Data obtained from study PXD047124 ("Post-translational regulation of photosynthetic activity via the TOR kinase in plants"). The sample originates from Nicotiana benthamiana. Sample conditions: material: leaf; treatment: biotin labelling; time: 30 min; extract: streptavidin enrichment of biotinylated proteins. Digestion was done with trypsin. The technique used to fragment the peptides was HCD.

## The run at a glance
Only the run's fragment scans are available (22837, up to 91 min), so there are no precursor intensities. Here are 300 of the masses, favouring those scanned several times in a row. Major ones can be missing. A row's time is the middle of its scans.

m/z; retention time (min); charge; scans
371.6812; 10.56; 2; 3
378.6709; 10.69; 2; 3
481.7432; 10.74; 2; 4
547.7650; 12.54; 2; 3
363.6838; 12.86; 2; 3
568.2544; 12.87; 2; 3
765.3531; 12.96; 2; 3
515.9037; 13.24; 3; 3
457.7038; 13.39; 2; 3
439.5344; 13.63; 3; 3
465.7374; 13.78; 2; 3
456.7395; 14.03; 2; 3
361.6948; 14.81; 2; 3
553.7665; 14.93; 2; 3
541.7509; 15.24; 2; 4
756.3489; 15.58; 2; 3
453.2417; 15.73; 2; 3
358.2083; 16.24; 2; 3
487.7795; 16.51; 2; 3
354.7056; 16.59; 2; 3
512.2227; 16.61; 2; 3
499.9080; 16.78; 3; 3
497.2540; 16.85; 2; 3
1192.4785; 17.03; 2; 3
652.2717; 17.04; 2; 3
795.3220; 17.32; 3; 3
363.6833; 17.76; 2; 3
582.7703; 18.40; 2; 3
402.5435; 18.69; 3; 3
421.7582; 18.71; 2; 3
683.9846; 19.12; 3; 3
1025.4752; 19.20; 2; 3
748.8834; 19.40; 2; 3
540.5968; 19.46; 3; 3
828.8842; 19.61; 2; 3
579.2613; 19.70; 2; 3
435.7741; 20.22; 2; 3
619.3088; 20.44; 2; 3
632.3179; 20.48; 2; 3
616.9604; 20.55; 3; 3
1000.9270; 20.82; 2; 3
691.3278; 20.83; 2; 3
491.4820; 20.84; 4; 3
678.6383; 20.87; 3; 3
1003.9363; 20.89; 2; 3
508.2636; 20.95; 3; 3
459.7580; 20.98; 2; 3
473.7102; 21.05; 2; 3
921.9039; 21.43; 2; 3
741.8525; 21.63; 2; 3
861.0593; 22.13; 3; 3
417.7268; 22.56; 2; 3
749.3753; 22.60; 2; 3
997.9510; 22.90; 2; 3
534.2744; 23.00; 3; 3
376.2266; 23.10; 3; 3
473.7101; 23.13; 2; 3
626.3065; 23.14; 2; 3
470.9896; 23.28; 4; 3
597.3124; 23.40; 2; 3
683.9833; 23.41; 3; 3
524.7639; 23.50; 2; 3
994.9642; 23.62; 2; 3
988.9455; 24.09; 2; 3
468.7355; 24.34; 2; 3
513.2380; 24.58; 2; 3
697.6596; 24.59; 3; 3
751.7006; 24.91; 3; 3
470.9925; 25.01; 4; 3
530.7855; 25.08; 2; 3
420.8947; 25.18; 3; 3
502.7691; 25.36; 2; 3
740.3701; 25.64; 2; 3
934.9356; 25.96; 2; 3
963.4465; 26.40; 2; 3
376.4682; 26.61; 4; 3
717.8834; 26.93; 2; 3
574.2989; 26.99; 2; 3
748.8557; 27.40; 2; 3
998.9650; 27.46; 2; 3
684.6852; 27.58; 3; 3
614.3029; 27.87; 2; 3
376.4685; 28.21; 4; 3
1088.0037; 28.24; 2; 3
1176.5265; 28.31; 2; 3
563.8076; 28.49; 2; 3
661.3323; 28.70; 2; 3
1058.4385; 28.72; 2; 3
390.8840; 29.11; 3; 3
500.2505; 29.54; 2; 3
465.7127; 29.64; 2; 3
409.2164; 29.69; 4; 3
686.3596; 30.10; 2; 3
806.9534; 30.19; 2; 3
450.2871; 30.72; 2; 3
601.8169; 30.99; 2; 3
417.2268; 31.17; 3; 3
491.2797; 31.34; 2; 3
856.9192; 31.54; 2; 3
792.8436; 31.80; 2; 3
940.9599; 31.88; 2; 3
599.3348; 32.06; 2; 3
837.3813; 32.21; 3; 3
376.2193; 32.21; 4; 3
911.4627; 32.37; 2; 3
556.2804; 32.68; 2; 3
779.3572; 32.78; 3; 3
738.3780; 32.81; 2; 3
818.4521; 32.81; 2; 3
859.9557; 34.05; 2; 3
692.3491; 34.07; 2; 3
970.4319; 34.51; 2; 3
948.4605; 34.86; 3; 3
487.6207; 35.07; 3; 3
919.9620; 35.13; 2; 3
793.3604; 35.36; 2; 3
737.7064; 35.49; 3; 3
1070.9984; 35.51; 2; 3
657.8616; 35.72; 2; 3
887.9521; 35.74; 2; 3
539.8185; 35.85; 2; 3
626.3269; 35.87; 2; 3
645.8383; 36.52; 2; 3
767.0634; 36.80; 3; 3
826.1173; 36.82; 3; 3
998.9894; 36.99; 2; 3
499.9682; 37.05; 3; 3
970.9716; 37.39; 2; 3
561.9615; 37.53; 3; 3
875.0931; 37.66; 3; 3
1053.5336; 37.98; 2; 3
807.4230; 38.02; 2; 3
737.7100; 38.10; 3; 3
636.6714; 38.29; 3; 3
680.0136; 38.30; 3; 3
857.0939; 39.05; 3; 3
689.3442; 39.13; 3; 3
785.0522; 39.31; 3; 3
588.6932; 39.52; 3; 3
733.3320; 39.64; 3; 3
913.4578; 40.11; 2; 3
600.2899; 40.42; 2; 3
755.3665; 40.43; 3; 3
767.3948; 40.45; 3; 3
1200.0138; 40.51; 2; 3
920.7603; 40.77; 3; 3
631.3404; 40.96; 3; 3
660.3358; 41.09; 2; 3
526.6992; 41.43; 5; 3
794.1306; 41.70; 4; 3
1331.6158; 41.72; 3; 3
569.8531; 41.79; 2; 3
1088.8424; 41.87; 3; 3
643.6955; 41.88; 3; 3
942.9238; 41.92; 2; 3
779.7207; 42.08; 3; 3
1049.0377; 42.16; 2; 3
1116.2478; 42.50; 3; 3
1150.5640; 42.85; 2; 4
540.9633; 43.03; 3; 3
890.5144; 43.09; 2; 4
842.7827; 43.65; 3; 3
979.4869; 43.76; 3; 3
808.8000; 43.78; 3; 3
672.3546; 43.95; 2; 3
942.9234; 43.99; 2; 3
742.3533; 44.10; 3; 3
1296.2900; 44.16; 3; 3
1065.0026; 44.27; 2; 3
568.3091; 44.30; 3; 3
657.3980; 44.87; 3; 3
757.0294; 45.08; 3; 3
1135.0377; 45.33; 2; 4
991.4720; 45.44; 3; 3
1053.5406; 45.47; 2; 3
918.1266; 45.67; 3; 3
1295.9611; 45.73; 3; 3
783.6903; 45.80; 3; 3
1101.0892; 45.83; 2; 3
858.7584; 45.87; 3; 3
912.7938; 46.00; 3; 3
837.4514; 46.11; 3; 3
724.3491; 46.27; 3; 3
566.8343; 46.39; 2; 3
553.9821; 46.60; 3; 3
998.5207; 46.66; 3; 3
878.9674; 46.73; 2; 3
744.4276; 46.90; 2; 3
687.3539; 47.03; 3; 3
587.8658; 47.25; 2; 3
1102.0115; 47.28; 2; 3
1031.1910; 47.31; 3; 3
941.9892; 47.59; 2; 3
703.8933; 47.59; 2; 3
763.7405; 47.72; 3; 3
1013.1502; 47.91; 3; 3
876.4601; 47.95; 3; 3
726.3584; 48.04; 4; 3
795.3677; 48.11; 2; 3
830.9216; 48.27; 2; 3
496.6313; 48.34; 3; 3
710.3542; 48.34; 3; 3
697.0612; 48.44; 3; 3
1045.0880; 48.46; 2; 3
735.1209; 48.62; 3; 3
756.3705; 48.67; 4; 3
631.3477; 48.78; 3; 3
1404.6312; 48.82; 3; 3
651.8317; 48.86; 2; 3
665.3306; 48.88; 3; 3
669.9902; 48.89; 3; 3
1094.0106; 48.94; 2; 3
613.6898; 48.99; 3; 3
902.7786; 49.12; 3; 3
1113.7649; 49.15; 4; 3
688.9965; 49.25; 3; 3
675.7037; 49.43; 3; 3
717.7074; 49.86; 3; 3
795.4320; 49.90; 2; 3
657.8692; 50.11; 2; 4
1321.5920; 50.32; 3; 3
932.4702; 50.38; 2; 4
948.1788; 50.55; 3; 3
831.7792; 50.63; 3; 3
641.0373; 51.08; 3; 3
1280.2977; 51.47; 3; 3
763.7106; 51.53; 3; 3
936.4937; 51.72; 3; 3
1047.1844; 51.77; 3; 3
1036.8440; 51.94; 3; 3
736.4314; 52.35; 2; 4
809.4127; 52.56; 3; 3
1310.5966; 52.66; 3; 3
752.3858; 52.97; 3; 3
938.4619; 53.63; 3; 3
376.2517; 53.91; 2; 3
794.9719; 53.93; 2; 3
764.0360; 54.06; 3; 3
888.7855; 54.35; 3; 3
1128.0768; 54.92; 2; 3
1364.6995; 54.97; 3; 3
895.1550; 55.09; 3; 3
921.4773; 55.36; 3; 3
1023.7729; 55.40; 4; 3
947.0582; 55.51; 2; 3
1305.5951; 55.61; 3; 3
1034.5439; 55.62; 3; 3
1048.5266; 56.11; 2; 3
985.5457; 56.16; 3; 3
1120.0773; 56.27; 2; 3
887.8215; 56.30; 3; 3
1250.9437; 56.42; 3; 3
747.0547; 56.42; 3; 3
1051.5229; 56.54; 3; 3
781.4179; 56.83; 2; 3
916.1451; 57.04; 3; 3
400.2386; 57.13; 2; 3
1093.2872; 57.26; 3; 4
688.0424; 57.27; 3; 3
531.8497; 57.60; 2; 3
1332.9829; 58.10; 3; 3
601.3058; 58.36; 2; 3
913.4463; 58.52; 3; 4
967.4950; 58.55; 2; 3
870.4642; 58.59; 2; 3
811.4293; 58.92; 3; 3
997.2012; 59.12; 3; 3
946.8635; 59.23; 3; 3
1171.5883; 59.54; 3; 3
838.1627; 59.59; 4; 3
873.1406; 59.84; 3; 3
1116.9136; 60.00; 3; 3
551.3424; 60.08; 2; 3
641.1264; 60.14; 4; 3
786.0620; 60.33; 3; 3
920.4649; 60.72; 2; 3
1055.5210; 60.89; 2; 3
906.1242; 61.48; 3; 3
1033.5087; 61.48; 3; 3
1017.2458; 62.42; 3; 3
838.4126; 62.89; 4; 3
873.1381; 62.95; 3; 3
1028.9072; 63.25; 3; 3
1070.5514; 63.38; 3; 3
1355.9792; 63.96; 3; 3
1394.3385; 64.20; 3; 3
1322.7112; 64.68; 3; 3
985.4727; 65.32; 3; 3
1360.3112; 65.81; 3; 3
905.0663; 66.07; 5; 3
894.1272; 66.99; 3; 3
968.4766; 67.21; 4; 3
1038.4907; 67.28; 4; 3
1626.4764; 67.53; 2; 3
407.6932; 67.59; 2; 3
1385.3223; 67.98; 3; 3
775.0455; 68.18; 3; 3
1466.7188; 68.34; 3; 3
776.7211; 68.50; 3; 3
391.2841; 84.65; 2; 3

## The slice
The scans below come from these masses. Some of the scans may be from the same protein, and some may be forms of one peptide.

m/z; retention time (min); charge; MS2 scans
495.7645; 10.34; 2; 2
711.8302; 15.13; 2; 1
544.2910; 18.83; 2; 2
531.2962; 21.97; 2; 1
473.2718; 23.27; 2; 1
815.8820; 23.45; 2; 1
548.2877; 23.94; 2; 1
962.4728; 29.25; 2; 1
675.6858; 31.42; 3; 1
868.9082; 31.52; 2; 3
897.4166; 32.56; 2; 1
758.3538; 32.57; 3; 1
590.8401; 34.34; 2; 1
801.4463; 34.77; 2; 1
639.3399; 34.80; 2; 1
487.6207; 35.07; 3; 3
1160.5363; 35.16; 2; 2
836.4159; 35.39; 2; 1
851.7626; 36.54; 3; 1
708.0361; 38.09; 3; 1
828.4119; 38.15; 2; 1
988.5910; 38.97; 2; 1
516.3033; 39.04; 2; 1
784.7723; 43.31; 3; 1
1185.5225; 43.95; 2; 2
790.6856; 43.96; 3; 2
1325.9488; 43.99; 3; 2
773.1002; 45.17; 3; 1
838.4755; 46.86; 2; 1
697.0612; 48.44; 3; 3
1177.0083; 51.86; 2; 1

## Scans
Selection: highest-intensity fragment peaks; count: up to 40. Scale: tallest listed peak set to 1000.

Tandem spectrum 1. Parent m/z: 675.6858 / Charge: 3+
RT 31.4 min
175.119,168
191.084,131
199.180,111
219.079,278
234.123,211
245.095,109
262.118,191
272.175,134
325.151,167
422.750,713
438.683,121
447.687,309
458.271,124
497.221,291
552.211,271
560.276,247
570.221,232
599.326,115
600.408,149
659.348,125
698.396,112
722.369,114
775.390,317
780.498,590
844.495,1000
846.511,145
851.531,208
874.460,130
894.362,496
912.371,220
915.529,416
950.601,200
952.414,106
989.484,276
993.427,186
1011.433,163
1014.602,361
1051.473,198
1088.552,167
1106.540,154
Putative peptide: M[Oxidation]ATSYPSGTVVAPM[Oxidation]AGLLVK
Confidence in the match: 90%
Source protein: Methylcrotonoyl-CoA carboxylase subunit alpha, mitochondrial isoform X1 (LOC107796067, A0A1S4ACE0, Nicotiana tabacum)
Fragment matches: 600.408 -> y6, 844.495 -> y8, 422.750 -> y8^2, 915.529 -> y9, 458.271 -> y9^2, 1014.602 -> y10, 219.079 -> b2, 570.221 -> b5, 912.371 -> b9, 1011.433 -> b10, 780.498 -> y8-64, 851.531 -> y9-64, 950.601 -> y10-64, 552.211 -> b5-18, 894.362 -> b9-18, 993.427 -> b10-18, 191.084 -> a2, 245.095 -> int. PM[Oxidation]

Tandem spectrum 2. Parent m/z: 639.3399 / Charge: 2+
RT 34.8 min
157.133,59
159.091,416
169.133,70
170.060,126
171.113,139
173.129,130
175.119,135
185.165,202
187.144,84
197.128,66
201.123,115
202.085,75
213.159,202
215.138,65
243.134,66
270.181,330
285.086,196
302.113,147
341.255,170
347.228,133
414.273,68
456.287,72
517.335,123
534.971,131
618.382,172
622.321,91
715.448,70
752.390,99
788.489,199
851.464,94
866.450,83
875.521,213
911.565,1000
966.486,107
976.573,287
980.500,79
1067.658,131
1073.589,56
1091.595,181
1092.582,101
Putative peptide: WDTSGLTGISLK
Confidence in the match: 99%
Source protein: Phosphoglucan, water dikinase, chloroplastic (LOC104227331, A0A1U7WGS7, Nicotiana sylvestris)
Fragment matches: 347.228 -> y3, 517.335 -> y5, 618.382 -> y6, 788.489 -> y8, 875.521 -> y9, 976.573 -> y10, 1091.595 -> y11, 302.113 -> b2, 1073.589 -> y11-18, 159.091 -> imm(W)

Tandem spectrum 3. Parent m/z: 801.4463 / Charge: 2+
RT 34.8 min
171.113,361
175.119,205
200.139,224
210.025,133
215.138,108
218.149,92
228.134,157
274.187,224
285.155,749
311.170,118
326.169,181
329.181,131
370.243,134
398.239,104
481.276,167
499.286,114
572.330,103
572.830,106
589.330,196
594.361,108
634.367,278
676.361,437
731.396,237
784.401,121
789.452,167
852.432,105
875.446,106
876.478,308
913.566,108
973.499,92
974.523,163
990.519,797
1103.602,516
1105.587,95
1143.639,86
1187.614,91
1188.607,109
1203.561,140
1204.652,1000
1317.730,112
Putative peptide: AVNITINSIGTELTR
Confidence in the match: 99%
Source protein: V-type proton ATPase subunit (LOC104216714, A0A1U7VJM3, Nicotiana sylvestris)
Fragment matches: 175.119 -> y1, 676.361 -> y6, 789.452 -> y7, 876.478 -> y8, 990.519 -> y9, 1103.602 -> y10, 1204.652 -> y11, 1317.730 -> y12, 171.113 -> b2, 285.155 -> b3, 398.239 -> b4, 499.286 -> b5, 973.499 -> y9-17, 481.276 -> b5-18, 594.361 -> b6-18, 370.243 -> a4, 200.139 -> int. NI-28, 215.138 -> int. IT, 228.134 -> int. NI, 311.170 -> int. NIT-18, 329.181 -> int. NIT

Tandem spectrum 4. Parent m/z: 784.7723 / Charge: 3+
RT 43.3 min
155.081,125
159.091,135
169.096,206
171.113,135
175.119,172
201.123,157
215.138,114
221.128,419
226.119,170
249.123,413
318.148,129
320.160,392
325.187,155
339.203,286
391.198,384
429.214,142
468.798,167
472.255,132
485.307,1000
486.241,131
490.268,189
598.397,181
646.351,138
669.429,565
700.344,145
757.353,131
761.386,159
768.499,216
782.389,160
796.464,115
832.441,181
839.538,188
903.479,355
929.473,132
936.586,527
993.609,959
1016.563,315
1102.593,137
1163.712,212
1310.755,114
Putative peptide: TFAAVGVDPAIM[Oxidation]GIGPAVAIPAAVK
Confidence in the match: 99%
Source protein: acetyl-CoA C-acyltransferase (LOC104232816, A0A1U7X0N9, Nicotiana sylvestris)
Fragment matches: 485.307 -> y5, 598.397 -> y6, 669.429 -> y7, 768.499 -> y8, 839.538 -> y9, 936.586 -> y10, 468.798 -> y10^2, 993.609 -> y11, 1163.712 -> y13, 1310.755 -> y14, 796.464 -> y17^2, 249.123 -> b2, 320.160 -> b3, 391.198 -> b4, 490.268 -> b5, 646.351 -> b7, 761.386 -> b8, 929.473 -> b10, 472.255 -> b5-18, 221.128 -> a2, 155.081 -> int. GP, 169.096 -> int. PA, 171.113 -> int. AV, 226.119 -> int. GPA, 318.148 -> int. IM[Oxidation]G, 325.187 -> int. GIGP, 339.203 -> int. IGPA, 429.214 -> int. PAIM[Oxidation], 486.241 -> int. PAIM[Oxidation]G

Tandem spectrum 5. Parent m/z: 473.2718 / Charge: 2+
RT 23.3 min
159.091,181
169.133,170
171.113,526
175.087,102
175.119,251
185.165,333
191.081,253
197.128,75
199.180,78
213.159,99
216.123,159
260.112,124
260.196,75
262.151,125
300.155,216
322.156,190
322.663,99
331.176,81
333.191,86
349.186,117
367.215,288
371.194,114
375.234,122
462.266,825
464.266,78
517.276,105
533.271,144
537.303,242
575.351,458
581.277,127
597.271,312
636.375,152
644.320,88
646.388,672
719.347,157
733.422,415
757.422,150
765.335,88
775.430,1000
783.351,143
Putative peptide: GIEAISLSR
Confidence in the match: 99%
Source protein: Uncharacterized protein At1g32220, chloroplastic isoform X1 (LOC104217642, A0A1U7VIT2, Nicotiana sylvestris)
Fragment matches: 175.119 -> y1, 262.151 -> y2, 375.234 -> y3, 462.266 -> y4, 575.351 -> y5, 646.388 -> y6, 775.430 -> y7, 171.113 -> b2, 300.155 -> b3, 371.194 -> b4, 757.422 -> y7-18, 464.266 -> precursor-18^2

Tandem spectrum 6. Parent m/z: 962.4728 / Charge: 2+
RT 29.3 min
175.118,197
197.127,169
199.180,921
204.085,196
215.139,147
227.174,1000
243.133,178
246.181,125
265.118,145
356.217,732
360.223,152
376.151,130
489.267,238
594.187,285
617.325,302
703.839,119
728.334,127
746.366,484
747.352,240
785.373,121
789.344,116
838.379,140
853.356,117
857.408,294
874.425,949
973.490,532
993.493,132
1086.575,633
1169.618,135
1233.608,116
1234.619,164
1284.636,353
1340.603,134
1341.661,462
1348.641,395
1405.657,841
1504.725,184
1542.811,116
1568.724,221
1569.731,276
Putative peptide: LLEYGN[Deamidated]M[Oxidation]LVQEQENVK
Confidence in the match: 99%
Source protein: Ribulose bisphosphate carboxylase/oxygenase activase 1, chloroplastic (Q40460, Nicotiana tabacum) (or a close relative)
Fragment matches: 246.181 -> y2, 360.223 -> y3, 489.267 -> y4, 617.325 -> y5, 746.366 -> y6, 874.425 -> y7, 973.490 -> y8, 1086.575 -> y9, 1233.608 -> y10, 1348.641 -> y11, 1405.657 -> y12, 1568.724 -> y13, 227.174 -> b2, 356.217 -> b3, 857.408 -> y7-17, 1169.618 -> y10-64, 1284.636 -> y11-64, 1341.661 -> y12-64, 1504.725 -> y13-64, 199.180 -> a2, 215.139 -> int. LE-28, 243.133 -> int. LE, 376.151 -> int. N[Deamidated]M[Oxidation]L, 1234.619 -> y10 M+1, 1569.731 -> y13 M+1

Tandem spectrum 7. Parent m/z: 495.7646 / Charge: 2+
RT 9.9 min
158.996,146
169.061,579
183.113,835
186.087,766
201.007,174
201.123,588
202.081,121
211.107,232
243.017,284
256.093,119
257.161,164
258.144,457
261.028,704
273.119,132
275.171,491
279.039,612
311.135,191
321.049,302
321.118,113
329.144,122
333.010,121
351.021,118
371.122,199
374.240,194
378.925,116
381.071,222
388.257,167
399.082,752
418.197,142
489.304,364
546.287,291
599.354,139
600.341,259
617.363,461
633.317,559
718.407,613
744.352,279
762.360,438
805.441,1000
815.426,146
Putative peptide: ANSTQTLQK
Confidence in the match: 99%
Source protein: Protein ECERIFERUM 26-like (LOC104233340, A0A1U7WYP6, Nicotiana sylvestris)
Fragment matches: 275.171 -> y2, 388.257 -> y3, 489.304 -> y4, 617.363 -> y5, 718.407 -> y6, 805.441 -> y7, 186.087 -> b2, 273.119 -> b3, 257.161 -> y2-18, 258.144 -> y2-17, 599.354 -> y5-18, 600.341 -> y5-17, 169.061 -> b2-17, 256.093 -> b3-17, 202.081 -> int. NS

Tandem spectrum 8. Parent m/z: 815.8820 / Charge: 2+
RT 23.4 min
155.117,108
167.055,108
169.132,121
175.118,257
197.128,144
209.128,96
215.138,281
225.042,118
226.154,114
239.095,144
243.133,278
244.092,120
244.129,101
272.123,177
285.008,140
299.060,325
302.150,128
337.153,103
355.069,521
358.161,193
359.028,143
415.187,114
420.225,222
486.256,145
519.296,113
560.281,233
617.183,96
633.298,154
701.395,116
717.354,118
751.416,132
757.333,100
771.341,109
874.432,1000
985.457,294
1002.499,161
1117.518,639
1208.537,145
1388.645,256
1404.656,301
Putative peptide: IEDGVDQPEEVC[Carbamidomethyl]IK
Confidence in the match: 99%
Source protein: NAD(P)H-quinone oxidoreductase subunit J, chloroplastic (ndhJ, Q3C1J9, Nicotiana sylvestris)
Fragment matches: 420.225 -> y3, 519.296 -> y4, 874.432 -> y7, 1002.499 -> y8, 1117.518 -> y9, 1388.645 -> y12, 243.133 -> b2, 358.161 -> b3, 415.187 -> b4, 757.333 -> b7, 985.457 -> y8-17, 215.138 -> a2, 244.092 -> int. DQ, 272.123 -> int. DGV

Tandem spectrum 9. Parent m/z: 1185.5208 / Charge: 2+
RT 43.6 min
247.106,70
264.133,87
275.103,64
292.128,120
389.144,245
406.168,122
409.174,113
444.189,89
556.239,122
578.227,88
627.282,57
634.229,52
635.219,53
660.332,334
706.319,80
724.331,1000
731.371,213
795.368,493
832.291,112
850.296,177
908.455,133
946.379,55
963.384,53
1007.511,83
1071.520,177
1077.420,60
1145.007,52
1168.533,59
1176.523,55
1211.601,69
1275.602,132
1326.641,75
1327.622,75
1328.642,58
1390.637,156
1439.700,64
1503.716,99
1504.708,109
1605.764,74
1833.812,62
Putative peptide: QYNMDNTLDGFYIAPAFM[Oxidation]DK
Confidence in the match: 98%
Source protein: a variant or close relative of Ribulose bisphosphate carboxylase/oxygenase activase 1, chloroplastic (Q40460, Nicotiana tabacum)
Fragment matches: 409.174 -> y3, 556.239 -> y4, 627.282 -> y5, 724.331 -> y6, 795.368 -> y7, 908.455 -> y8, 1071.520 -> y9, 1275.602 -> y11, 1390.637 -> y12, 1503.716 -> y13, 1833.812 -> y16, 292.128 -> b2, 406.168 -> b3, 660.332 -> y6-64, 706.319 -> y6-18, 731.371 -> y7-64, 1007.511 -> y9-64, 1211.601 -> y11-64, 1326.641 -> y12-64, 275.103 -> b2-17, 389.144 -> b3-17, 634.229 -> b5-18, 635.219 -> b5-17, 850.296 -> b7-17, 963.384 -> b8-17, 1077.420 -> b9-18, 264.133 -> a2, 1176.523 -> precursor-18^2, 578.227 -> int. PAFM[Oxidation]D, 1504.708 -> y13 M+1

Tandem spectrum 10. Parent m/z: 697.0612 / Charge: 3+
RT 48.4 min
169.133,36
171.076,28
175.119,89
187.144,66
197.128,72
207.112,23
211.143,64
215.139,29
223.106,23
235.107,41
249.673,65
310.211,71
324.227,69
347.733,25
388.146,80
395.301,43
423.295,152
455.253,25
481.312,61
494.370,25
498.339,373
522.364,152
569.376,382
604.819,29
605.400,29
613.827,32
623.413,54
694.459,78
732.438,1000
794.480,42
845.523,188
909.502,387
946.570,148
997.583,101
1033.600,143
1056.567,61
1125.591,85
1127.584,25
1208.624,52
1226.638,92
Putative peptide: VPIIVTGNDFSTLYAPLIR
Confidence in the match: 99%
Source protein: Ribulose bisphosphate carboxylase/oxygenase activase 1, chloroplastic (Q40460, Nicotiana tabacum) (or a close relative)
Fragment matches: 175.119 -> y1, 498.339 -> y4, 249.673 -> y4^2, 569.376 -> y5, 732.438 -> y6, 845.523 -> y7, 946.570 -> y8, 1033.600 -> y9, 197.128 -> b2, 310.211 -> b3, 423.295 -> b4, 522.364 -> b5, 623.413 -> b6, 794.480 -> b8, 909.502 -> b9, 1056.567 -> b10, 481.312 -> y4-17, 605.400 -> b6-18, 1125.591 -> b11-18, 1226.638 -> b12-18, 169.133 -> a2, 395.301 -> a4, 494.370 -> a5, 187.144 -> int. TL-28, 207.112 -> int. FS-28, 211.143 -> int. PI, 215.139 -> int. TL, 235.107 -> int. FS, 324.227 -> int. PII, 388.146 -> int. TGND

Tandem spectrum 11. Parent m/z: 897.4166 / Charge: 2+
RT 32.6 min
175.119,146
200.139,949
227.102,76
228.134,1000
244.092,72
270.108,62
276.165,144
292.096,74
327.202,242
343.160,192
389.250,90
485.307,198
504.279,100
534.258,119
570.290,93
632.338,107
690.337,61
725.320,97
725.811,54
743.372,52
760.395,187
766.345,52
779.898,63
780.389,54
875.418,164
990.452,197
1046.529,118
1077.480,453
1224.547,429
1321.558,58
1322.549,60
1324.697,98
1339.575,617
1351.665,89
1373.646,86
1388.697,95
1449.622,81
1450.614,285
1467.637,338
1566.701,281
Putative peptide: [Carbamidomethyl]-GLVQDFSDDQQDITR
Confidence in the match: 70%
Source protein: Ribulose bisphosphate carboxylase/oxygenase activase 1, chloroplastic (Q40460, Nicotiana tabacum), if the peptide is right
Fragment matches: 175.119 -> y1, 276.165 -> y2, 389.250 -> y3, 504.279 -> y4, 632.338 -> y5, 760.395 -> y6, 875.418 -> y7, 990.452 -> y8, 1077.480 -> y9, 1224.547 -> y10, 1339.575 -> y11, 1467.637 -> y12, 1566.701 -> y13, 228.134 -> b2, 327.202 -> b3, 570.290 -> b5, 743.372 -> y6-17, 1321.558 -> y11-18, 1322.549 -> y11-17, 1449.622 -> y12-18, 1450.614 -> y12-17, 725.320 -> y12-18^2, 725.811 -> y12-17^2, 200.139 -> a2, 244.092 -> int. QD, 343.160 -> int. VQD

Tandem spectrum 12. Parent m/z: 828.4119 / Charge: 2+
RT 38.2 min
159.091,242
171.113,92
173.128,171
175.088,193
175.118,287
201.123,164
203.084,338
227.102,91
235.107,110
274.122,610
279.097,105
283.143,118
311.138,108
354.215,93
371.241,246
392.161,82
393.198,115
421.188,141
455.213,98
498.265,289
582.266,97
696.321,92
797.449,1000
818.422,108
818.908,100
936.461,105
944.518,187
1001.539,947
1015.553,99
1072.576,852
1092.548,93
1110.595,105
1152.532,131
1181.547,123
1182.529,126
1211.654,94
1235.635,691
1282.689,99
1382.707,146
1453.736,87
Putative peptide: MAAFYAGFPETVPVR
Confidence in the match: 90%
Source protein: acetyl-CoA C-acyltransferase (LOC104232816, A0A1U7X0N9, Nicotiana sylvestris)
Fragment matches: 175.118 -> y1, 371.241 -> y3, 797.449 -> y7, 944.518 -> y8, 1001.539 -> y9, 1072.576 -> y10, 1235.635 -> y11, 1382.707 -> y12, 1453.736 -> y13, 203.084 -> b2, 274.122 -> b3, 421.188 -> b4, 354.215 -> y3-17, 175.088 -> a2, 173.128 -> int. TV-28, 201.123 -> int. TV, 227.102 -> int. PE, 235.107 -> int. YA, 283.143 -> int. FY-28, 311.138 -> int. FY

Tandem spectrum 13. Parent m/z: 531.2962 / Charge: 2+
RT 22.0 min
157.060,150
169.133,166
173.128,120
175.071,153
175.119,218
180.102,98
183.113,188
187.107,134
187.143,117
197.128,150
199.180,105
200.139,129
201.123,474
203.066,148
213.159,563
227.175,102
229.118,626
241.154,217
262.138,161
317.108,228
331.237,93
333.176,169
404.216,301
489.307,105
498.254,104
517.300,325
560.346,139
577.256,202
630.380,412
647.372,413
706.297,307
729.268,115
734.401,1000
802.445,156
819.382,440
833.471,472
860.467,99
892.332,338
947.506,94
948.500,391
Putative peptide: LDVSSASALAK
Confidence in the match: 99%
Source protein: Protein TRIGALACTOSYLDIACYLGLYCEROL 4, chloroplastic (LOC104218682, A0A1U7VYR8, Nicotiana sylvestris)
Fragment matches: 331.237 -> y3, 489.307 -> y5, 560.346 -> y6, 647.372 -> y7, 734.401 -> y8, 833.471 -> y9, 948.500 -> y10, 229.118 -> b2, 200.139 -> y2-18, 201.123 -> a2

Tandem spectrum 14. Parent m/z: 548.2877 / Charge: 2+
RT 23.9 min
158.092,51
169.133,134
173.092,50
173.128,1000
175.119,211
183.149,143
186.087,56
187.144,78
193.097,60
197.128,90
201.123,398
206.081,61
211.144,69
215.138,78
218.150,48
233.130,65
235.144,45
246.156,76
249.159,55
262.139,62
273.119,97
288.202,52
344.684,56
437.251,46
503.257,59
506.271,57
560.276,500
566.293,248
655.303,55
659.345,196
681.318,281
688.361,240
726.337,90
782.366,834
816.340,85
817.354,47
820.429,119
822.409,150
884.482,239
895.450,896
Putative peptide: SIITDEYVR
Confidence in the match: 99%
Source protein: 3'-N-debenzoyl-2'-deoxytaxol N-benzoyltransferase-like (LOC104238638, A0A1U7XP11, Nicotiana sylvestris)
Fragment matches: 175.119 -> y1, 437.251 -> y3, 566.293 -> y4, 681.318 -> y5, 782.366 -> y6, 895.450 -> y7, 201.123 -> b2, 158.092 -> y1-17, 173.128 -> a2, 187.144 -> int. IT-28, 197.128 -> int. IT-18, 215.138 -> int. IT

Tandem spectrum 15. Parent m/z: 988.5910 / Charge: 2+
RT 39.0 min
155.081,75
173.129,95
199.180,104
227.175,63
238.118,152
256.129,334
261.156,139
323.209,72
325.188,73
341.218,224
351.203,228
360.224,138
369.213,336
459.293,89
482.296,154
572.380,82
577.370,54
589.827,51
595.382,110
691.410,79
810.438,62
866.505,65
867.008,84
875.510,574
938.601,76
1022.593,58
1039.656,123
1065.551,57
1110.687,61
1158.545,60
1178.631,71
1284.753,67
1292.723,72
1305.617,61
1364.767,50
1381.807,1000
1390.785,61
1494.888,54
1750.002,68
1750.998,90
Putative peptide: IIPGTLPSSATGPVILVVNK
Confidence in the match: 99%
Source protein: a variant or close relative of Phosphoglucan, water dikinase, chloroplastic (LOC104227331, A0A1U7WGS7, Nicotiana sylvestris)
Fragment matches: 261.156 -> y2, 360.224 -> y3, 459.293 -> y4, 572.380 -> y5, 938.601 -> y9, 1039.656 -> y10, 1110.687 -> y11, 1284.753 -> y13, 1381.807 -> y14, 691.410 -> y14^2, 1494.888 -> y15, 1750.002 -> y18, 875.510 -> y18^2, 227.175 -> b2, 482.296 -> b5, 595.382 -> b6, 866.505 -> b9, 1364.767 -> y14-17, 867.008 -> y18-17^2, 577.370 -> b6-18, 199.180 -> a2, 155.081 -> int. PG, 238.118 -> int. PGT-18, 256.129 -> int. PGT, 369.213 -> int. IPGT, 1750.998 -> y18 M+1

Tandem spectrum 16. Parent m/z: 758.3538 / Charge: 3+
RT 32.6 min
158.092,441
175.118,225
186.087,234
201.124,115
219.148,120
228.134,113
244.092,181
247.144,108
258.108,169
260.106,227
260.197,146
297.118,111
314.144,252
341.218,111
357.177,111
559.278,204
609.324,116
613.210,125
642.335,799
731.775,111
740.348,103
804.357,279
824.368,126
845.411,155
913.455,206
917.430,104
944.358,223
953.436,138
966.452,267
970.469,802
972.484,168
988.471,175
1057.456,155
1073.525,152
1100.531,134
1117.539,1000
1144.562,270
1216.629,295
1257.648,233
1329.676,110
Putative peptide: NAQEEEGGELVFGGVDPNHFK
Confidence in the match: 90%
Source protein: Aspartic proteinase A1-like (LOC104216042, A0A1U7VHB7, Nicotiana sylvestris)
Fragment matches: 642.335 -> y5, 913.455 -> y8, 970.469 -> y9, 1117.539 -> y10, 559.278 -> y10^2, 1216.629 -> y11, 1329.676 -> y12, 186.087 -> b2, 314.144 -> b3, 944.358 -> b9, 1057.456 -> b10, 740.348 -> y6-17, 953.436 -> y9-17, 1100.531 -> y10-17, 297.118 -> b3-17, 158.092 -> a2, 219.148 -> int. VF-28, 244.092 -> int. EGG, 247.144 -> int. VF, 258.108 -> int. QE, 357.177 -> int. GGEL

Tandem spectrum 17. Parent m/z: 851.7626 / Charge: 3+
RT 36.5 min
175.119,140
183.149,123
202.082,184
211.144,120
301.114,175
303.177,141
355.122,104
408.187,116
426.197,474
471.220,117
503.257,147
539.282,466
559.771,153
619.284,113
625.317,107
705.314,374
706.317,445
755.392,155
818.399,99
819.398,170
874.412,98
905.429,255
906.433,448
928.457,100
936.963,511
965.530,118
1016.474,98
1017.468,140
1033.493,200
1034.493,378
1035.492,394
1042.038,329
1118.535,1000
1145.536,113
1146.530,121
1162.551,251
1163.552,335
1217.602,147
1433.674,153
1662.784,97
Putative peptide: VANGEPLPLTQSEVPFSGHAFEAR
Confidence in the match: 90%
Source protein: Methylcrotonoyl-CoA carboxylase subunit alpha, mitochondrial isoform X1 (LOC107796067, A0A1S4ACE0, Nicotiana tabacum)
Fragment matches: 175.119 -> y1, 874.412 -> y8, 1118.535 -> y10, 559.771 -> y10^2, 1217.602 -> y11, 1433.674 -> y13, 1662.784 -> y15, 936.963 -> y17^2, 1042.038 -> y19^2, 471.220 -> b5, 928.457 -> y17-17^2, 301.114 -> int. NGE

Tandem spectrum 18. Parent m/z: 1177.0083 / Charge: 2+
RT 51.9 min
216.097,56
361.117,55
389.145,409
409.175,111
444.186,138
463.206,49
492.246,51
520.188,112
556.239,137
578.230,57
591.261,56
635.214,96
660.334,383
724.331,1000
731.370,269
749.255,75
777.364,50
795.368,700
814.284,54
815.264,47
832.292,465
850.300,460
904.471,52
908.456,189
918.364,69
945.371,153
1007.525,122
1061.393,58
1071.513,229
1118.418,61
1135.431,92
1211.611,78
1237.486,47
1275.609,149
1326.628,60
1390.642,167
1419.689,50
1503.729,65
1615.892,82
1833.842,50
Against scan 9, the neutral mass is about 17.03 Da lighter. Recurring here: scan 9's y6, y7, y8, y9, y11, y12, y13 and y16. Moved by the same mass: that scan's b3 to 389.145.
Putative peptide: [Gln->pyro-Glu]-QYNMDNTLDGFYIAPAFM[Oxidation]DK
Confidence in the match: 99%
Source protein: a variant or close relative of Ribulose bisphosphate carboxylase/oxygenase activase 1, chloroplastic (Q40460, Nicotiana tabacum)
Fragment matches: 409.175 -> y3, 556.239 -> y4, 724.331 -> y6, 795.368 -> y7, 908.456 -> y8, 1071.513 -> y9, 1275.609 -> y11, 1390.642 -> y12, 1503.729 -> y13, 1833.842 -> y16, 389.145 -> b3, 520.188 -> b4, 635.214 -> b5, 749.255 -> b6, 850.300 -> b7, 1135.431 -> b10, 492.246 -> y4-64, 660.334 -> y6-64, 731.370 -> y7-64, 777.364 -> y7-18, 1007.525 -> y9-64, 1211.611 -> y11-64, 1326.628 -> y12-64, 832.292 -> b7-18, 945.371 -> b8-18, 1061.393 -> b9-17, 1118.418 -> b10-17, 216.097 -> int. NT, 361.117 -> int. NMD, 578.230 -> int. PAFM[Oxidation]D

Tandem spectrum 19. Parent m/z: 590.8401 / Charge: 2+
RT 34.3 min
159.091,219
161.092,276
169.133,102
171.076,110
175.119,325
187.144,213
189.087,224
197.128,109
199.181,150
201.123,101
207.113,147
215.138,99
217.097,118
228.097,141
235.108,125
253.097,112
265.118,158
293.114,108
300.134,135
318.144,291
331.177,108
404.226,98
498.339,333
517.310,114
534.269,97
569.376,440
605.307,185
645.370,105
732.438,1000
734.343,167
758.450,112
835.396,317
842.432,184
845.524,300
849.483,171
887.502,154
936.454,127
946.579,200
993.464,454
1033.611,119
Against scan 10, the neutral mass is about 908.50 Da lighter. The peaks in common include that scan's y1, y4, y5, y6, y7, y8 and y9.
Putative peptide: FSTLYAPLIR
Confidence in the match: 99%
Source protein: Ribulose bisphosphate carboxylase/oxygenase activase 1, chloroplastic (Q40460, Nicotiana tabacum) (or a close relative)
Fragment matches: 175.119 -> y1, 498.339 -> y4, 569.376 -> y5, 732.438 -> y6, 845.524 -> y7, 946.579 -> y8, 1033.611 -> y9, 517.310 -> y9^2, 235.108 -> b2, 217.097 -> b2-18, 318.144 -> b3-18, 207.113 -> a2, 161.092 -> int. ST-28, 171.076 -> int. ST-18, 187.144 -> int. TL-28, 189.087 -> int. ST, 197.128 -> int. TL-18, 215.138 -> int. TL

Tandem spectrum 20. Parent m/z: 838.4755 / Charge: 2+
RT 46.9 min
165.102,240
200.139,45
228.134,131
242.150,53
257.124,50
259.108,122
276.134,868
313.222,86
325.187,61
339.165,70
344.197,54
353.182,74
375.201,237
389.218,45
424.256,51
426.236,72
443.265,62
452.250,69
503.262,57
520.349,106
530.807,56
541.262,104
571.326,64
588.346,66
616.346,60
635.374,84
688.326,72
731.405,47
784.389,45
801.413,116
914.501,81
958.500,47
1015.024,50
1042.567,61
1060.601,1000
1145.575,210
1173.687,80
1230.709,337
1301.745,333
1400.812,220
Putative peptide: FQVAGLPTNIDFLIK
Confidence in the match: 99%
Source protein: Methylcrotonoyl-CoA carboxylase subunit alpha, mitochondrial isoform X1 (LOC107796067, A0A1S4ACE0, Nicotiana tabacum)
Fragment matches: 520.349 -> y4, 635.374 -> y5, 1060.601 -> y9, 530.807 -> y9^2, 1173.687 -> y10, 1230.709 -> y11, 1301.745 -> y12, 1400.812 -> y13, 276.134 -> b2, 375.201 -> b3, 503.262 -> b5, 616.346 -> b6, 259.108 -> b2-17, 588.346 -> a6, 200.139 -> int. QV-28, 228.134 -> int. QV, 242.150 -> int. AGL, 426.236 -> int. LPTN, 541.262 -> int. PTNID, 688.326 -> int. PTNIDF

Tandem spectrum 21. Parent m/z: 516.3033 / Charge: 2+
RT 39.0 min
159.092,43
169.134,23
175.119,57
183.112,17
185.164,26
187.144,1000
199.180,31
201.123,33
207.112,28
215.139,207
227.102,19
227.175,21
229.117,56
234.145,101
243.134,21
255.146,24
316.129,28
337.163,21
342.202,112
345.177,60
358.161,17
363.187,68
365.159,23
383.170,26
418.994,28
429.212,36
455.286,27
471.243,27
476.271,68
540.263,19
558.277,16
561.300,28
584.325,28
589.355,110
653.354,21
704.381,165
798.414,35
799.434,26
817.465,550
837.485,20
Putative peptide: TILDLLESK
Confidence in the match: 99%
Source protein: Aspartic proteinase A1-like (LOC104216042, A0A1U7VHB7, Nicotiana sylvestris)
Fragment matches: 234.145 -> y2, 363.187 -> y3, 476.271 -> y4, 589.355 -> y5, 704.381 -> y6, 817.465 -> y7, 215.139 -> b2, 345.177 -> y3-18, 187.144 -> a2, 199.180 -> int. IL-28, 201.123 -> int. LD-28, 227.175 -> int. IL, 229.117 -> int. LD, 243.134 -> int. LE, 342.202 -> int. ILD, 455.286 -> int. ILDL, 471.243 -> int. DLLE

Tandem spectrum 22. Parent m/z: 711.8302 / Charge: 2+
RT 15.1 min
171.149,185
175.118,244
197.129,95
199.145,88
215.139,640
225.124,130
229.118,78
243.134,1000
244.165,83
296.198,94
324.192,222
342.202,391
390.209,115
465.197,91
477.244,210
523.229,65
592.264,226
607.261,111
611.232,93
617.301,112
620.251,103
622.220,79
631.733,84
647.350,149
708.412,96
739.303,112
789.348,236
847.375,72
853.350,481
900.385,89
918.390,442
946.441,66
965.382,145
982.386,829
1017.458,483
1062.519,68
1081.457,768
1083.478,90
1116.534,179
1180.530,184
Putative peptide: ELVVENM[Oxidation]DSSQR
Confidence in the match: 99%
Source protein: Phosphoglucan, water dikinase, chloroplastic (LOC104227331, A0A1U7WGS7, Nicotiana sylvestris)
Fragment matches: 175.118 -> y1, 390.209 -> y3, 477.244 -> y4, 592.264 -> y5, 739.303 -> y6, 853.350 -> y7, 982.386 -> y8, 1081.457 -> y9, 1180.530 -> y10, 243.134 -> b2, 342.202 -> b3, 789.348 -> y7-64, 918.390 -> y8-64, 1017.458 -> y9-64, 1116.534 -> y10-64, 225.124 -> b2-18, 324.192 -> b3-18, 215.139 -> a2, 171.149 -> int. VV-28, 199.145 -> int. VV, 229.118 -> int. VE

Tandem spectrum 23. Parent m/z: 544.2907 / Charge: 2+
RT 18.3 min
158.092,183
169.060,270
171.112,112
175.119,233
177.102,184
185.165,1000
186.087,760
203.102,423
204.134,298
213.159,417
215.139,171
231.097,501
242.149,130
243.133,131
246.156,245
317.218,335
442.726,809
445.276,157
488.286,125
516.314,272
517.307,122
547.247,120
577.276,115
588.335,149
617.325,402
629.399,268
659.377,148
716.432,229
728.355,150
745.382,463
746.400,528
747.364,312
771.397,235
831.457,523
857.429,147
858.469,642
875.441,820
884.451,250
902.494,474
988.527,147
Putative peptide: VLQSLDADAR
Confidence in the match: 85%
Source protein: Isoleucine--tRNA ligase, chloroplastic/mitochondrial isoform X1 (LOC107805901, A0AC58SKU5, Nicotiana tabacum)
Fragment matches: 175.119 -> y1, 246.156 -> y2, 547.247 -> y5, 747.364 -> y7, 213.159 -> b2, 158.092 -> y1-17, 185.165 -> a2
Probably mixed in: ANANSLAQLGK/2 at m/z 543.80, with 186.087 -> b2, 204.134 -> y2, 317.218 -> y3, 445.276 -> y4, 516.314 -> y5, 629.399 -> y6, 716.432 -> y7

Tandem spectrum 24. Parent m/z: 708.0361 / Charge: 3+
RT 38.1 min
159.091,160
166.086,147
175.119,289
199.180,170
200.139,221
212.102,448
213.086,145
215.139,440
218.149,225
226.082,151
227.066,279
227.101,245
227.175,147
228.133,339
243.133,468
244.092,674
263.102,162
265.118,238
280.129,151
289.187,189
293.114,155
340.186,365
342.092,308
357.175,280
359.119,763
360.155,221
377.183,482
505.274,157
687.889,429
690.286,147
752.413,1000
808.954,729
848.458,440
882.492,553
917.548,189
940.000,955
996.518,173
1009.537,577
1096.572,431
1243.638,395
Putative peptide: DQDFIEATREPGITFLAAK
Confidence in the match: 90%
Source protein: Aspartic proteinase A1-like (LOC104216042, A0A1U7VHB7, Nicotiana sylvestris)
Fragment matches: 218.149 -> y2, 289.187 -> y3, 917.548 -> y9, 687.889 -> y13^2, 752.413 -> y14^2, 808.954 -> y15^2, 882.492 -> y16^2, 940.000 -> y17^2, 244.092 -> b2, 359.119 -> b3, 200.139 -> y2-18, 226.082 -> b2-18, 227.066 -> b2-17, 342.092 -> b3-17, 215.139 -> int. IT, 227.101 -> int. EP, 243.133 -> int. IE, 263.102 -> int. DF

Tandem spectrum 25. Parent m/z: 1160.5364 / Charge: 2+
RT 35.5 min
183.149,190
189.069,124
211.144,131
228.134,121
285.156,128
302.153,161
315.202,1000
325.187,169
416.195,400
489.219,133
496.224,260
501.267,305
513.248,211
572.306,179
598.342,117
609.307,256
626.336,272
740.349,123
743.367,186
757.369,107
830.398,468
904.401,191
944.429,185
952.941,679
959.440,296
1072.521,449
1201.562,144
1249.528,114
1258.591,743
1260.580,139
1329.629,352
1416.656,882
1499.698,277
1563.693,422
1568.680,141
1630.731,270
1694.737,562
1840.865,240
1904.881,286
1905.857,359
Putative peptide: MGINPIMM[Oxidation]SAGELESGNAGEPAK
Confidence in the match: 99%
Source protein: Ribulose bisphosphate carboxylase/oxygenase activase 1, chloroplastic (Q40460, Nicotiana tabacum) (or a close relative)
Fragment matches: 315.202 -> y3, 501.267 -> y5, 572.306 -> y6, 743.367 -> y8, 830.398 -> y9, 959.440 -> y10, 1072.521 -> y11, 1201.562 -> y12, 1258.591 -> y13, 1329.629 -> y14, 1416.656 -> y15, 1563.693 -> y16, 1694.737 -> y17, 1904.881 -> y19, 952.941 -> y19^2, 189.069 -> b2, 302.153 -> b3, 416.195 -> b4, 513.248 -> b5, 626.336 -> b6, 757.369 -> b7, 904.401 -> b8, 1499.698 -> y16-64, 1630.731 -> y17-64, 1840.865 -> y19-64, 944.429 -> y19-17^2, 496.224 -> b5-17, 609.307 -> b6-17, 740.349 -> b7-17, 183.149 -> int. PI-28, 211.144 -> int. PI, 228.134 -> int. IN, 285.156 -> int. GIN, 325.187 -> int. INP, 489.219 -> int. PIMM[Oxidation]

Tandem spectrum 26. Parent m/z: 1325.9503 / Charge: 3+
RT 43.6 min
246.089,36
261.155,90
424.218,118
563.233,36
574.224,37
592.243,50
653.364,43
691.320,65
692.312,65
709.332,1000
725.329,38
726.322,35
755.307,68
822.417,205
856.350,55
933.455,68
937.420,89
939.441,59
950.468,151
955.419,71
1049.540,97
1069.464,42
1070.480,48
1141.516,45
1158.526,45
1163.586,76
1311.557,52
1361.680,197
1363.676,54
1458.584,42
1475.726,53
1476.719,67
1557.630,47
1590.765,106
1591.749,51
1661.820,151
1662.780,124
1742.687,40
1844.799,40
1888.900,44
Putative peptide: M[Oxidation]GGTTQYTVNNQM[Oxidation]VNATLMNIADNPTNVQLPGMYNK
Confidence in the match: 75%
Other contenders: M[Oxidation]GGTTQYTVNNQMVNATLM[Oxidation]NIADNPTNVQLPGMYNK (25%)
Positional isomers that this scan does not fully resolve.
Source protein: Ribulose bisphosphate carboxylase/oxygenase activase 1, chloroplastic (Q40460, Nicotiana tabacum) (or a close relative)
Fragment matches, taking the likeliest candidate: 261.155 -> y2, 424.218 -> y3, 709.332 -> y6, 822.417 -> y7, 950.468 -> y8, 1049.540 -> y9, 1163.586 -> y10, 1361.680 -> y12, 1475.726 -> y13, 1590.765 -> y14, 1888.900 -> y17, 592.243 -> b6, 755.307 -> b7, 856.350 -> b8, 955.419 -> b9, 1069.464 -> b10, 1311.557 -> b12, 1458.584 -> b13, 692.312 -> y6-17, 933.455 -> y8-17, 574.224 -> b6-18, 937.420 -> b9-18, 246.089 -> int. MN, 653.364 -> int. PTNVQL, 1476.719 -> y13 M+1

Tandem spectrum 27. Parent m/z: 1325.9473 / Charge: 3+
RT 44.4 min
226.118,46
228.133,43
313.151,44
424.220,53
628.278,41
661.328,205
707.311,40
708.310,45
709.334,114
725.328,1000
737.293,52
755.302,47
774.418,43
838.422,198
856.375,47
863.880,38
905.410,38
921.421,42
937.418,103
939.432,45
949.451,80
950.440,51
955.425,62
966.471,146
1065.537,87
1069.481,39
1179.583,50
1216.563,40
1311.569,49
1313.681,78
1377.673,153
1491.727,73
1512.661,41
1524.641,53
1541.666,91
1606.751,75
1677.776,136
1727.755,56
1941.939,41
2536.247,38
Putative peptide: M[Oxidation]GGTTQYTVNNQMVNATLMNIADNPTNVQLPGM[Oxidation]YNK
Confidence in the match: 90%
Source protein: Ribulose bisphosphate carboxylase/oxygenase activase 1, chloroplastic (Q40460, Nicotiana tabacum) (or a close relative)
Fragment matches: 424.220 -> y3, 628.278 -> y5, 725.328 -> y6, 838.422 -> y7, 966.471 -> y8, 1065.537 -> y9, 1179.583 -> y10, 1377.673 -> y12, 1491.727 -> y13, 1606.751 -> y14, 1677.776 -> y15, 755.302 -> b7, 955.425 -> b9, 1069.481 -> b10, 1311.569 -> b12, 1541.666 -> b14, 661.328 -> y6-64, 708.310 -> y6-17, 774.418 -> y7-64, 949.451 -> y8-17, 1313.681 -> y12-64, 737.293 -> b7-18, 937.418 -> b9-18, 1524.641 -> b14-17, 228.133 -> int. NI, 313.151 -> int. NPT

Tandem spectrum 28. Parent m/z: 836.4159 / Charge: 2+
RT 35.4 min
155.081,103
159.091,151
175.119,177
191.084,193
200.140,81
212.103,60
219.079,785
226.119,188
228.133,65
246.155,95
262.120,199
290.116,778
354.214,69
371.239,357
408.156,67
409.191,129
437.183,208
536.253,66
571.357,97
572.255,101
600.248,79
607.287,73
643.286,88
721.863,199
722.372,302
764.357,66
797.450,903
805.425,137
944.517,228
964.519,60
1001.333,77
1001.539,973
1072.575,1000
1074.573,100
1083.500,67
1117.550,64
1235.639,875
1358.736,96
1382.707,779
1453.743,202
Compared with scan 12, the neutral mass is about 16.01 Da heavier. Shared peaks include that scan's y3, y7, y8, y9, y10, y11, y12 and y13.
Putative peptide: M[Oxidation]AAFYAGFPETVPVR
Confidence in the match: 99%
Source protein: acetyl-CoA C-acyltransferase (LOC104232816, A0A1U7X0N9, Nicotiana sylvestris)
Fragment matches: 175.119 -> y1, 371.239 -> y3, 571.357 -> y5, 797.450 -> y7, 944.517 -> y8, 1001.539 -> y9, 1072.575 -> y10, 1235.639 -> y11, 1382.707 -> y12, 1453.743 -> y13, 219.079 -> b2, 290.116 -> b3, 437.183 -> b4, 600.248 -> b5, 354.214 -> y3-17, 155.081 -> b2-64, 226.119 -> b3-64, 536.253 -> b5-64, 607.287 -> b6-64, 191.084 -> a2, 262.120 -> a3, 409.191 -> a4, 572.255 -> a5

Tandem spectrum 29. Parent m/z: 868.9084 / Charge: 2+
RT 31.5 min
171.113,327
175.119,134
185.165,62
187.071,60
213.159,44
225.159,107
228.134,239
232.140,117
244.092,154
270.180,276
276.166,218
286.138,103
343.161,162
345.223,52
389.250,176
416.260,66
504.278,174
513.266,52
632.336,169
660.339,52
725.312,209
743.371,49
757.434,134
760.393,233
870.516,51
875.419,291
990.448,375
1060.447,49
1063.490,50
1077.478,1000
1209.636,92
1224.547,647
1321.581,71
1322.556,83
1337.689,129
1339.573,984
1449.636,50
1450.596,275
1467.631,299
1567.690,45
Putative peptide: GLVQDFSDDQQDITR
Confidence in the match: 99%
Source protein: Ribulose bisphosphate carboxylase/oxygenase activase 1, chloroplastic (Q40460, Nicotiana tabacum)
Fragment matches: 175.119 -> y1, 276.166 -> y2, 389.250 -> y3, 504.278 -> y4, 632.336 -> y5, 760.393 -> y6, 875.419 -> y7, 990.448 -> y8, 1077.478 -> y9, 1224.547 -> y10, 1339.573 -> y11, 1467.631 -> y12, 171.113 -> b2, 270.180 -> b3, 513.266 -> b5, 660.339 -> b6, 743.371 -> y6-17, 1060.447 -> y9-17, 1322.556 -> y11-17, 1450.596 -> y12-17, 725.312 -> y12-18^2, 185.165 -> int. LV-28, 213.159 -> int. LV, 228.134 -> int. VQ, 244.092 -> int. QD, 343.161 -> int. VQD

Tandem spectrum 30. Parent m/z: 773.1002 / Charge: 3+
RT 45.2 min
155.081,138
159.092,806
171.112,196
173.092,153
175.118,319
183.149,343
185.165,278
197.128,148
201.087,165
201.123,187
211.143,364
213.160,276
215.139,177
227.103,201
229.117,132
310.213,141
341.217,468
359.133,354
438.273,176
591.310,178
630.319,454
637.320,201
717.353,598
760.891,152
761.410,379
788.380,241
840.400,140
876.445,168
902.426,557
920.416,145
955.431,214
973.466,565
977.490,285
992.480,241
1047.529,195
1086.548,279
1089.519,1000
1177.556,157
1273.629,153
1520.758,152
Putative peptide: IVQPIPVGALATALANASPTEQR
Confidence in the match: 90%
Source protein: Polyadenylate-binding protein (LOC104219259, A0A1U7W1T0, Nicotiana sylvestris)
Fragment matches: 175.118 -> y1, 630.319 -> y5, 717.353 -> y6, 788.380 -> y7, 902.426 -> y8, 973.466 -> y9, 1086.548 -> y10, 213.160 -> b2, 341.217 -> b3, 438.273 -> b4, 185.165 -> a2, 310.213 -> int. IPV

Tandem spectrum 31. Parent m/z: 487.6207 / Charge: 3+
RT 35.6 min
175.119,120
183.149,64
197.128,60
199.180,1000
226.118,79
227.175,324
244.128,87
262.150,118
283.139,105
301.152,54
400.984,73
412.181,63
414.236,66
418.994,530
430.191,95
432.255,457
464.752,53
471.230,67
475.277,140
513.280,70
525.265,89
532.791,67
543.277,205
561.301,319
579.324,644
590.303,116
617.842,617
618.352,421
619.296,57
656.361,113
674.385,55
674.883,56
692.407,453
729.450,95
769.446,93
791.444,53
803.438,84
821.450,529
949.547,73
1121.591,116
Putative peptide: LIIGDKEIFGISR
Confidence in the match: 99%
Source protein: Bifunctional ligase/repressor BirA (birA, P06709, Escherichia coli), a common contaminant
Fragment matches: 175.119 -> y1, 262.150 -> y2, 432.255 -> y4, 579.324 -> y5, 692.407 -> y6, 821.450 -> y7, 949.547 -> y8, 475.277 -> y8^2, 532.791 -> y9^2, 1121.591 -> y10, 561.301 -> y10^2, 617.842 -> y11^2, 674.385 -> y12^2, 227.175 -> b2, 769.446 -> b7, 803.438 -> y7-18, 199.180 -> a2, 244.128 -> int. DK, 301.152 -> int. GDK, 414.236 -> int. IGDK, 430.191 -> int. GDKE, 674.883 -> y12^2 M+1

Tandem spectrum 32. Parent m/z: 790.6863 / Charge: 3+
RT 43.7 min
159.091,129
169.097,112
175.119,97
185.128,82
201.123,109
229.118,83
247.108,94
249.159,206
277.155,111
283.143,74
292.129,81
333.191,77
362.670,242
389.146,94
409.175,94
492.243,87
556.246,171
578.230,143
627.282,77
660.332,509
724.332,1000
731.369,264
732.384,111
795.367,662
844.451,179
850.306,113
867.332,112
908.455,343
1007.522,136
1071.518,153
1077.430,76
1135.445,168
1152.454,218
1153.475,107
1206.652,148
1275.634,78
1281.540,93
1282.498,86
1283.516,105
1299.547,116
Same neutral mass as scan 9, at another charge and at about the same time. Recurring here: scan 9's b2, y3, y4, y5, y6, y7, y8 and y9.
Putative peptide: QYNMDNTLDGFYIAPAFM[Oxidation]DK
Confidence in the match: 99%
Source protein: a variant or close relative of Ribulose bisphosphate carboxylase/oxygenase activase 1, chloroplastic (Q40460, Nicotiana tabacum)
Fragment matches: 409.175 -> y3, 556.246 -> y4, 627.282 -> y5, 724.332 -> y6, 362.670 -> y6^2, 795.367 -> y7, 908.455 -> y8, 1071.518 -> y9, 292.129 -> b2, 867.332 -> b7, 1152.454 -> b10, 492.243 -> y4-64, 660.332 -> y6-64, 731.369 -> y7-64, 844.451 -> y8-64, 1007.522 -> y9-64, 389.146 -> b3-17, 850.306 -> b7-17, 1077.430 -> b9-18, 1135.445 -> b10-17, 1282.498 -> b11-17, 169.097 -> int. AP, 185.128 -> int. IA, 201.123 -> int. LD-28, 229.118 -> int. LD, 249.159 -> int. YI-28, 277.155 -> int. YI, 578.230 -> int. PAFM[Oxidation]D

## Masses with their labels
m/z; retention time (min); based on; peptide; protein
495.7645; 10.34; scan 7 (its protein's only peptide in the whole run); ANSTQTLQK; Protein ECERIFERUM 26-like (A0A1U7WYP6) (rests on one peptide)
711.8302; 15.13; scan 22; ELVVENM[Oxidation]DSSQR; Phosphoglucan, water dikinase, chloroplastic (A0A1U7WGS7)
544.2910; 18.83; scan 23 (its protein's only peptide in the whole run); VLQSLDADAR; Isoleucine--tRNA ligase, chloroplastic/mitochondrial isoform X1 (A0AC58SKU5) (rests on one peptide)
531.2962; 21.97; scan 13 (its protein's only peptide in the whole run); LDVSSASALAK; Protein TRIGALACTOSYLDIACYLGLYCEROL 4, chloroplastic (A0A1U7VYR8) (rests on one peptide)
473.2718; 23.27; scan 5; GIEAISLSR; Uncharacterized protein At1g32220, chloroplastic isoform X1 (A0A1U7VIT2)
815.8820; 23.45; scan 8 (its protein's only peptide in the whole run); IEDGVDQPEEVC[Carbamidomethyl]IK; ndhJ (rests on one peptide)
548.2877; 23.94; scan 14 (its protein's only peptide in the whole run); SIITDEYVR; 3'-N-debenzoyl-2'-deoxytaxol N-benzoyltransferase-like (A0A1U7XP11) (rests on one peptide)
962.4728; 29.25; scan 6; LLEYGN[Deamidated]M[Oxidation]LVQEQENVK; Ribulose bisphosphate carboxylase/oxygenase activase 1, chloroplastic (Q40460) (or a close relative)
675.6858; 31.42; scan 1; M[Oxidation]ATSYPSGTVVAPM[Oxidation]AGLLVK; Methylcrotonoyl-CoA carboxylase subunit alpha, mitochondrial isoform X1 (A0A1S4ACE0)
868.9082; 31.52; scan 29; GLVQDFSDDQQDITR; Ribulose bisphosphate carboxylase/oxygenase activase 1, chloroplastic (Q40460)
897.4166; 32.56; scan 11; [Carbamidomethyl]-GLVQDFSDDQQDITR (uncertain); Ribulose bisphosphate carboxylase/oxygenase activase 1, chloroplastic (Q40460), if the peptide is right
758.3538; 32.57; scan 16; NAQEEEGGELVFGGVDPNHFK; Aspartic proteinase A1-like (A0A1U7VHB7)
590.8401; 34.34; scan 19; FSTLYAPLIR; Ribulose bisphosphate carboxylase/oxygenase activase 1, chloroplastic (Q40460) (or a close relative)
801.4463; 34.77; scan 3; AVNITINSIGTELTR; V-type proton ATPase subunit (A0A1U7VJM3)
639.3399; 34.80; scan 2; WDTSGLTGISLK; Phosphoglucan, water dikinase, chloroplastic (A0A1U7WGS7)
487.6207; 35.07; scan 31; LIIGDKEIFGISR; birA of Escherichia coli, a contaminant
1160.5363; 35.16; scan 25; MGINPIMM[Oxidation]SAGELESGNAGEPAK; Ribulose bisphosphate carboxylase/oxygenase activase 1, chloroplastic (Q40460) (or a close relative)
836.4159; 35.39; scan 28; M[Oxidation]AAFYAGFPETVPVR; acetyl-CoA C-acyltransferase (A0A1U7X0N9)
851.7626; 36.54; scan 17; VANGEPLPLTQSEVPFSGHAFEAR; Methylcrotonoyl-CoA carboxylase subunit alpha, mitochondrial isoform X1 (A0A1S4ACE0)
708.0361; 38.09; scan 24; DQDFIEATREPGITFLAAK; Aspartic proteinase A1-like (A0A1U7VHB7)
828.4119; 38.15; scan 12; MAAFYAGFPETVPVR; acetyl-CoA C-acyltransferase (A0A1U7X0N9)
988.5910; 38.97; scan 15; IIPGTLPSSATGPVILVVNK; a variant or close relative of Phosphoglucan, water dikinase, chloroplastic (A0A1U7WGS7)
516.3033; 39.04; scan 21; TILDLLESK; Aspartic proteinase A1-like (A0A1U7VHB7)
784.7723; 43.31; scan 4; TFAAVGVDPAIM[Oxidation]GIGPAVAIPAAVK; acetyl-CoA C-acyltransferase (A0A1U7X0N9)
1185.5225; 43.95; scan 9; QYNMDNTLDGFYIAPAFM[Oxidation]DK; a variant or close relative of Ribulose bisphosphate carboxylase/oxygenase activase 1, chloroplastic (Q40460)
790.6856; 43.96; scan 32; QYNMDNTLDGFYIAPAFM[Oxidation]DK; a variant or close relative of Ribulose bisphosphate carboxylase/oxygenase activase 1, chloroplastic (Q40460)
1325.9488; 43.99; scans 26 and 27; M[Oxidation]GGTTQYTVNNQMVNATLMNIADNPTNVQLPGM[Oxidation]YNK; Ribulose bisphosphate carboxylase/oxygenase activase 1, chloroplastic (Q40460) (or a close relative)
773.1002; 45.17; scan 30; IVQPIPVGALATALANASPTEQR; Polyadenylate-binding protein (A0A1U7W1T0)
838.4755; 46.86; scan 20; FQVAGLPTNIDFLIK; Methylcrotonoyl-CoA carboxylase subunit alpha, mitochondrial isoform X1 (A0A1S4ACE0)
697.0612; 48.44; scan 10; VPIIVTGNDFSTLYAPLIR; Ribulose bisphosphate carboxylase/oxygenase activase 1, chloroplastic (Q40460) (or a close relative)
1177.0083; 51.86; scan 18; [Gln->pyro-Glu]-QYNMDNTLDGFYIAPAFM[Oxidation]DK; a variant or close relative of Ribulose bisphosphate carboxylase/oxygenase activase 1, chloroplastic (Q40460)

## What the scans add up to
- Scans 1, 17 and 20: 3 peptides of Methylcrotonoyl-CoA carboxylase subunit alpha, mitochondrial isoform X1 (LOC107796067, A0A1S4ACE0, Nicotiana tabacum). These scans cover residues 353-376, 449-463 and 658-677 of its 734 residues.
- Scans 2, 15 and 22: 3 peptides of Phosphoglucan, water dikinase, chloroplastic (LOC104227331, A0A1U7WGS7, Nicotiana sylvestris) or of its close relatives.
- Scans 4, 12 and 28: 2 peptides of acetyl-CoA C-acyltransferase (LOC104232816, A0A1U7X0N9, Nicotiana sylvestris). These scans cover residues 120-134 and 324-348 of its 464 residues.
- Scans 6, 9, 10, 18, 19, 25, 26, 27, 29 and 32: 7 peptides of Ribulose bisphosphate carboxylase/oxygenase activase 1, chloroplastic (Q40460, Nicotiana tabacum) or of its close relatives. Scan 11 may belong here too.
- Scans 16, 21 and 24: 3 peptides of Aspartic proteinase A1-like (LOC104216042, A0A1U7VHB7, Nicotiana sylvestris). These scans cover residues 170-188, 230-250 and 330-338 of its 339 residues.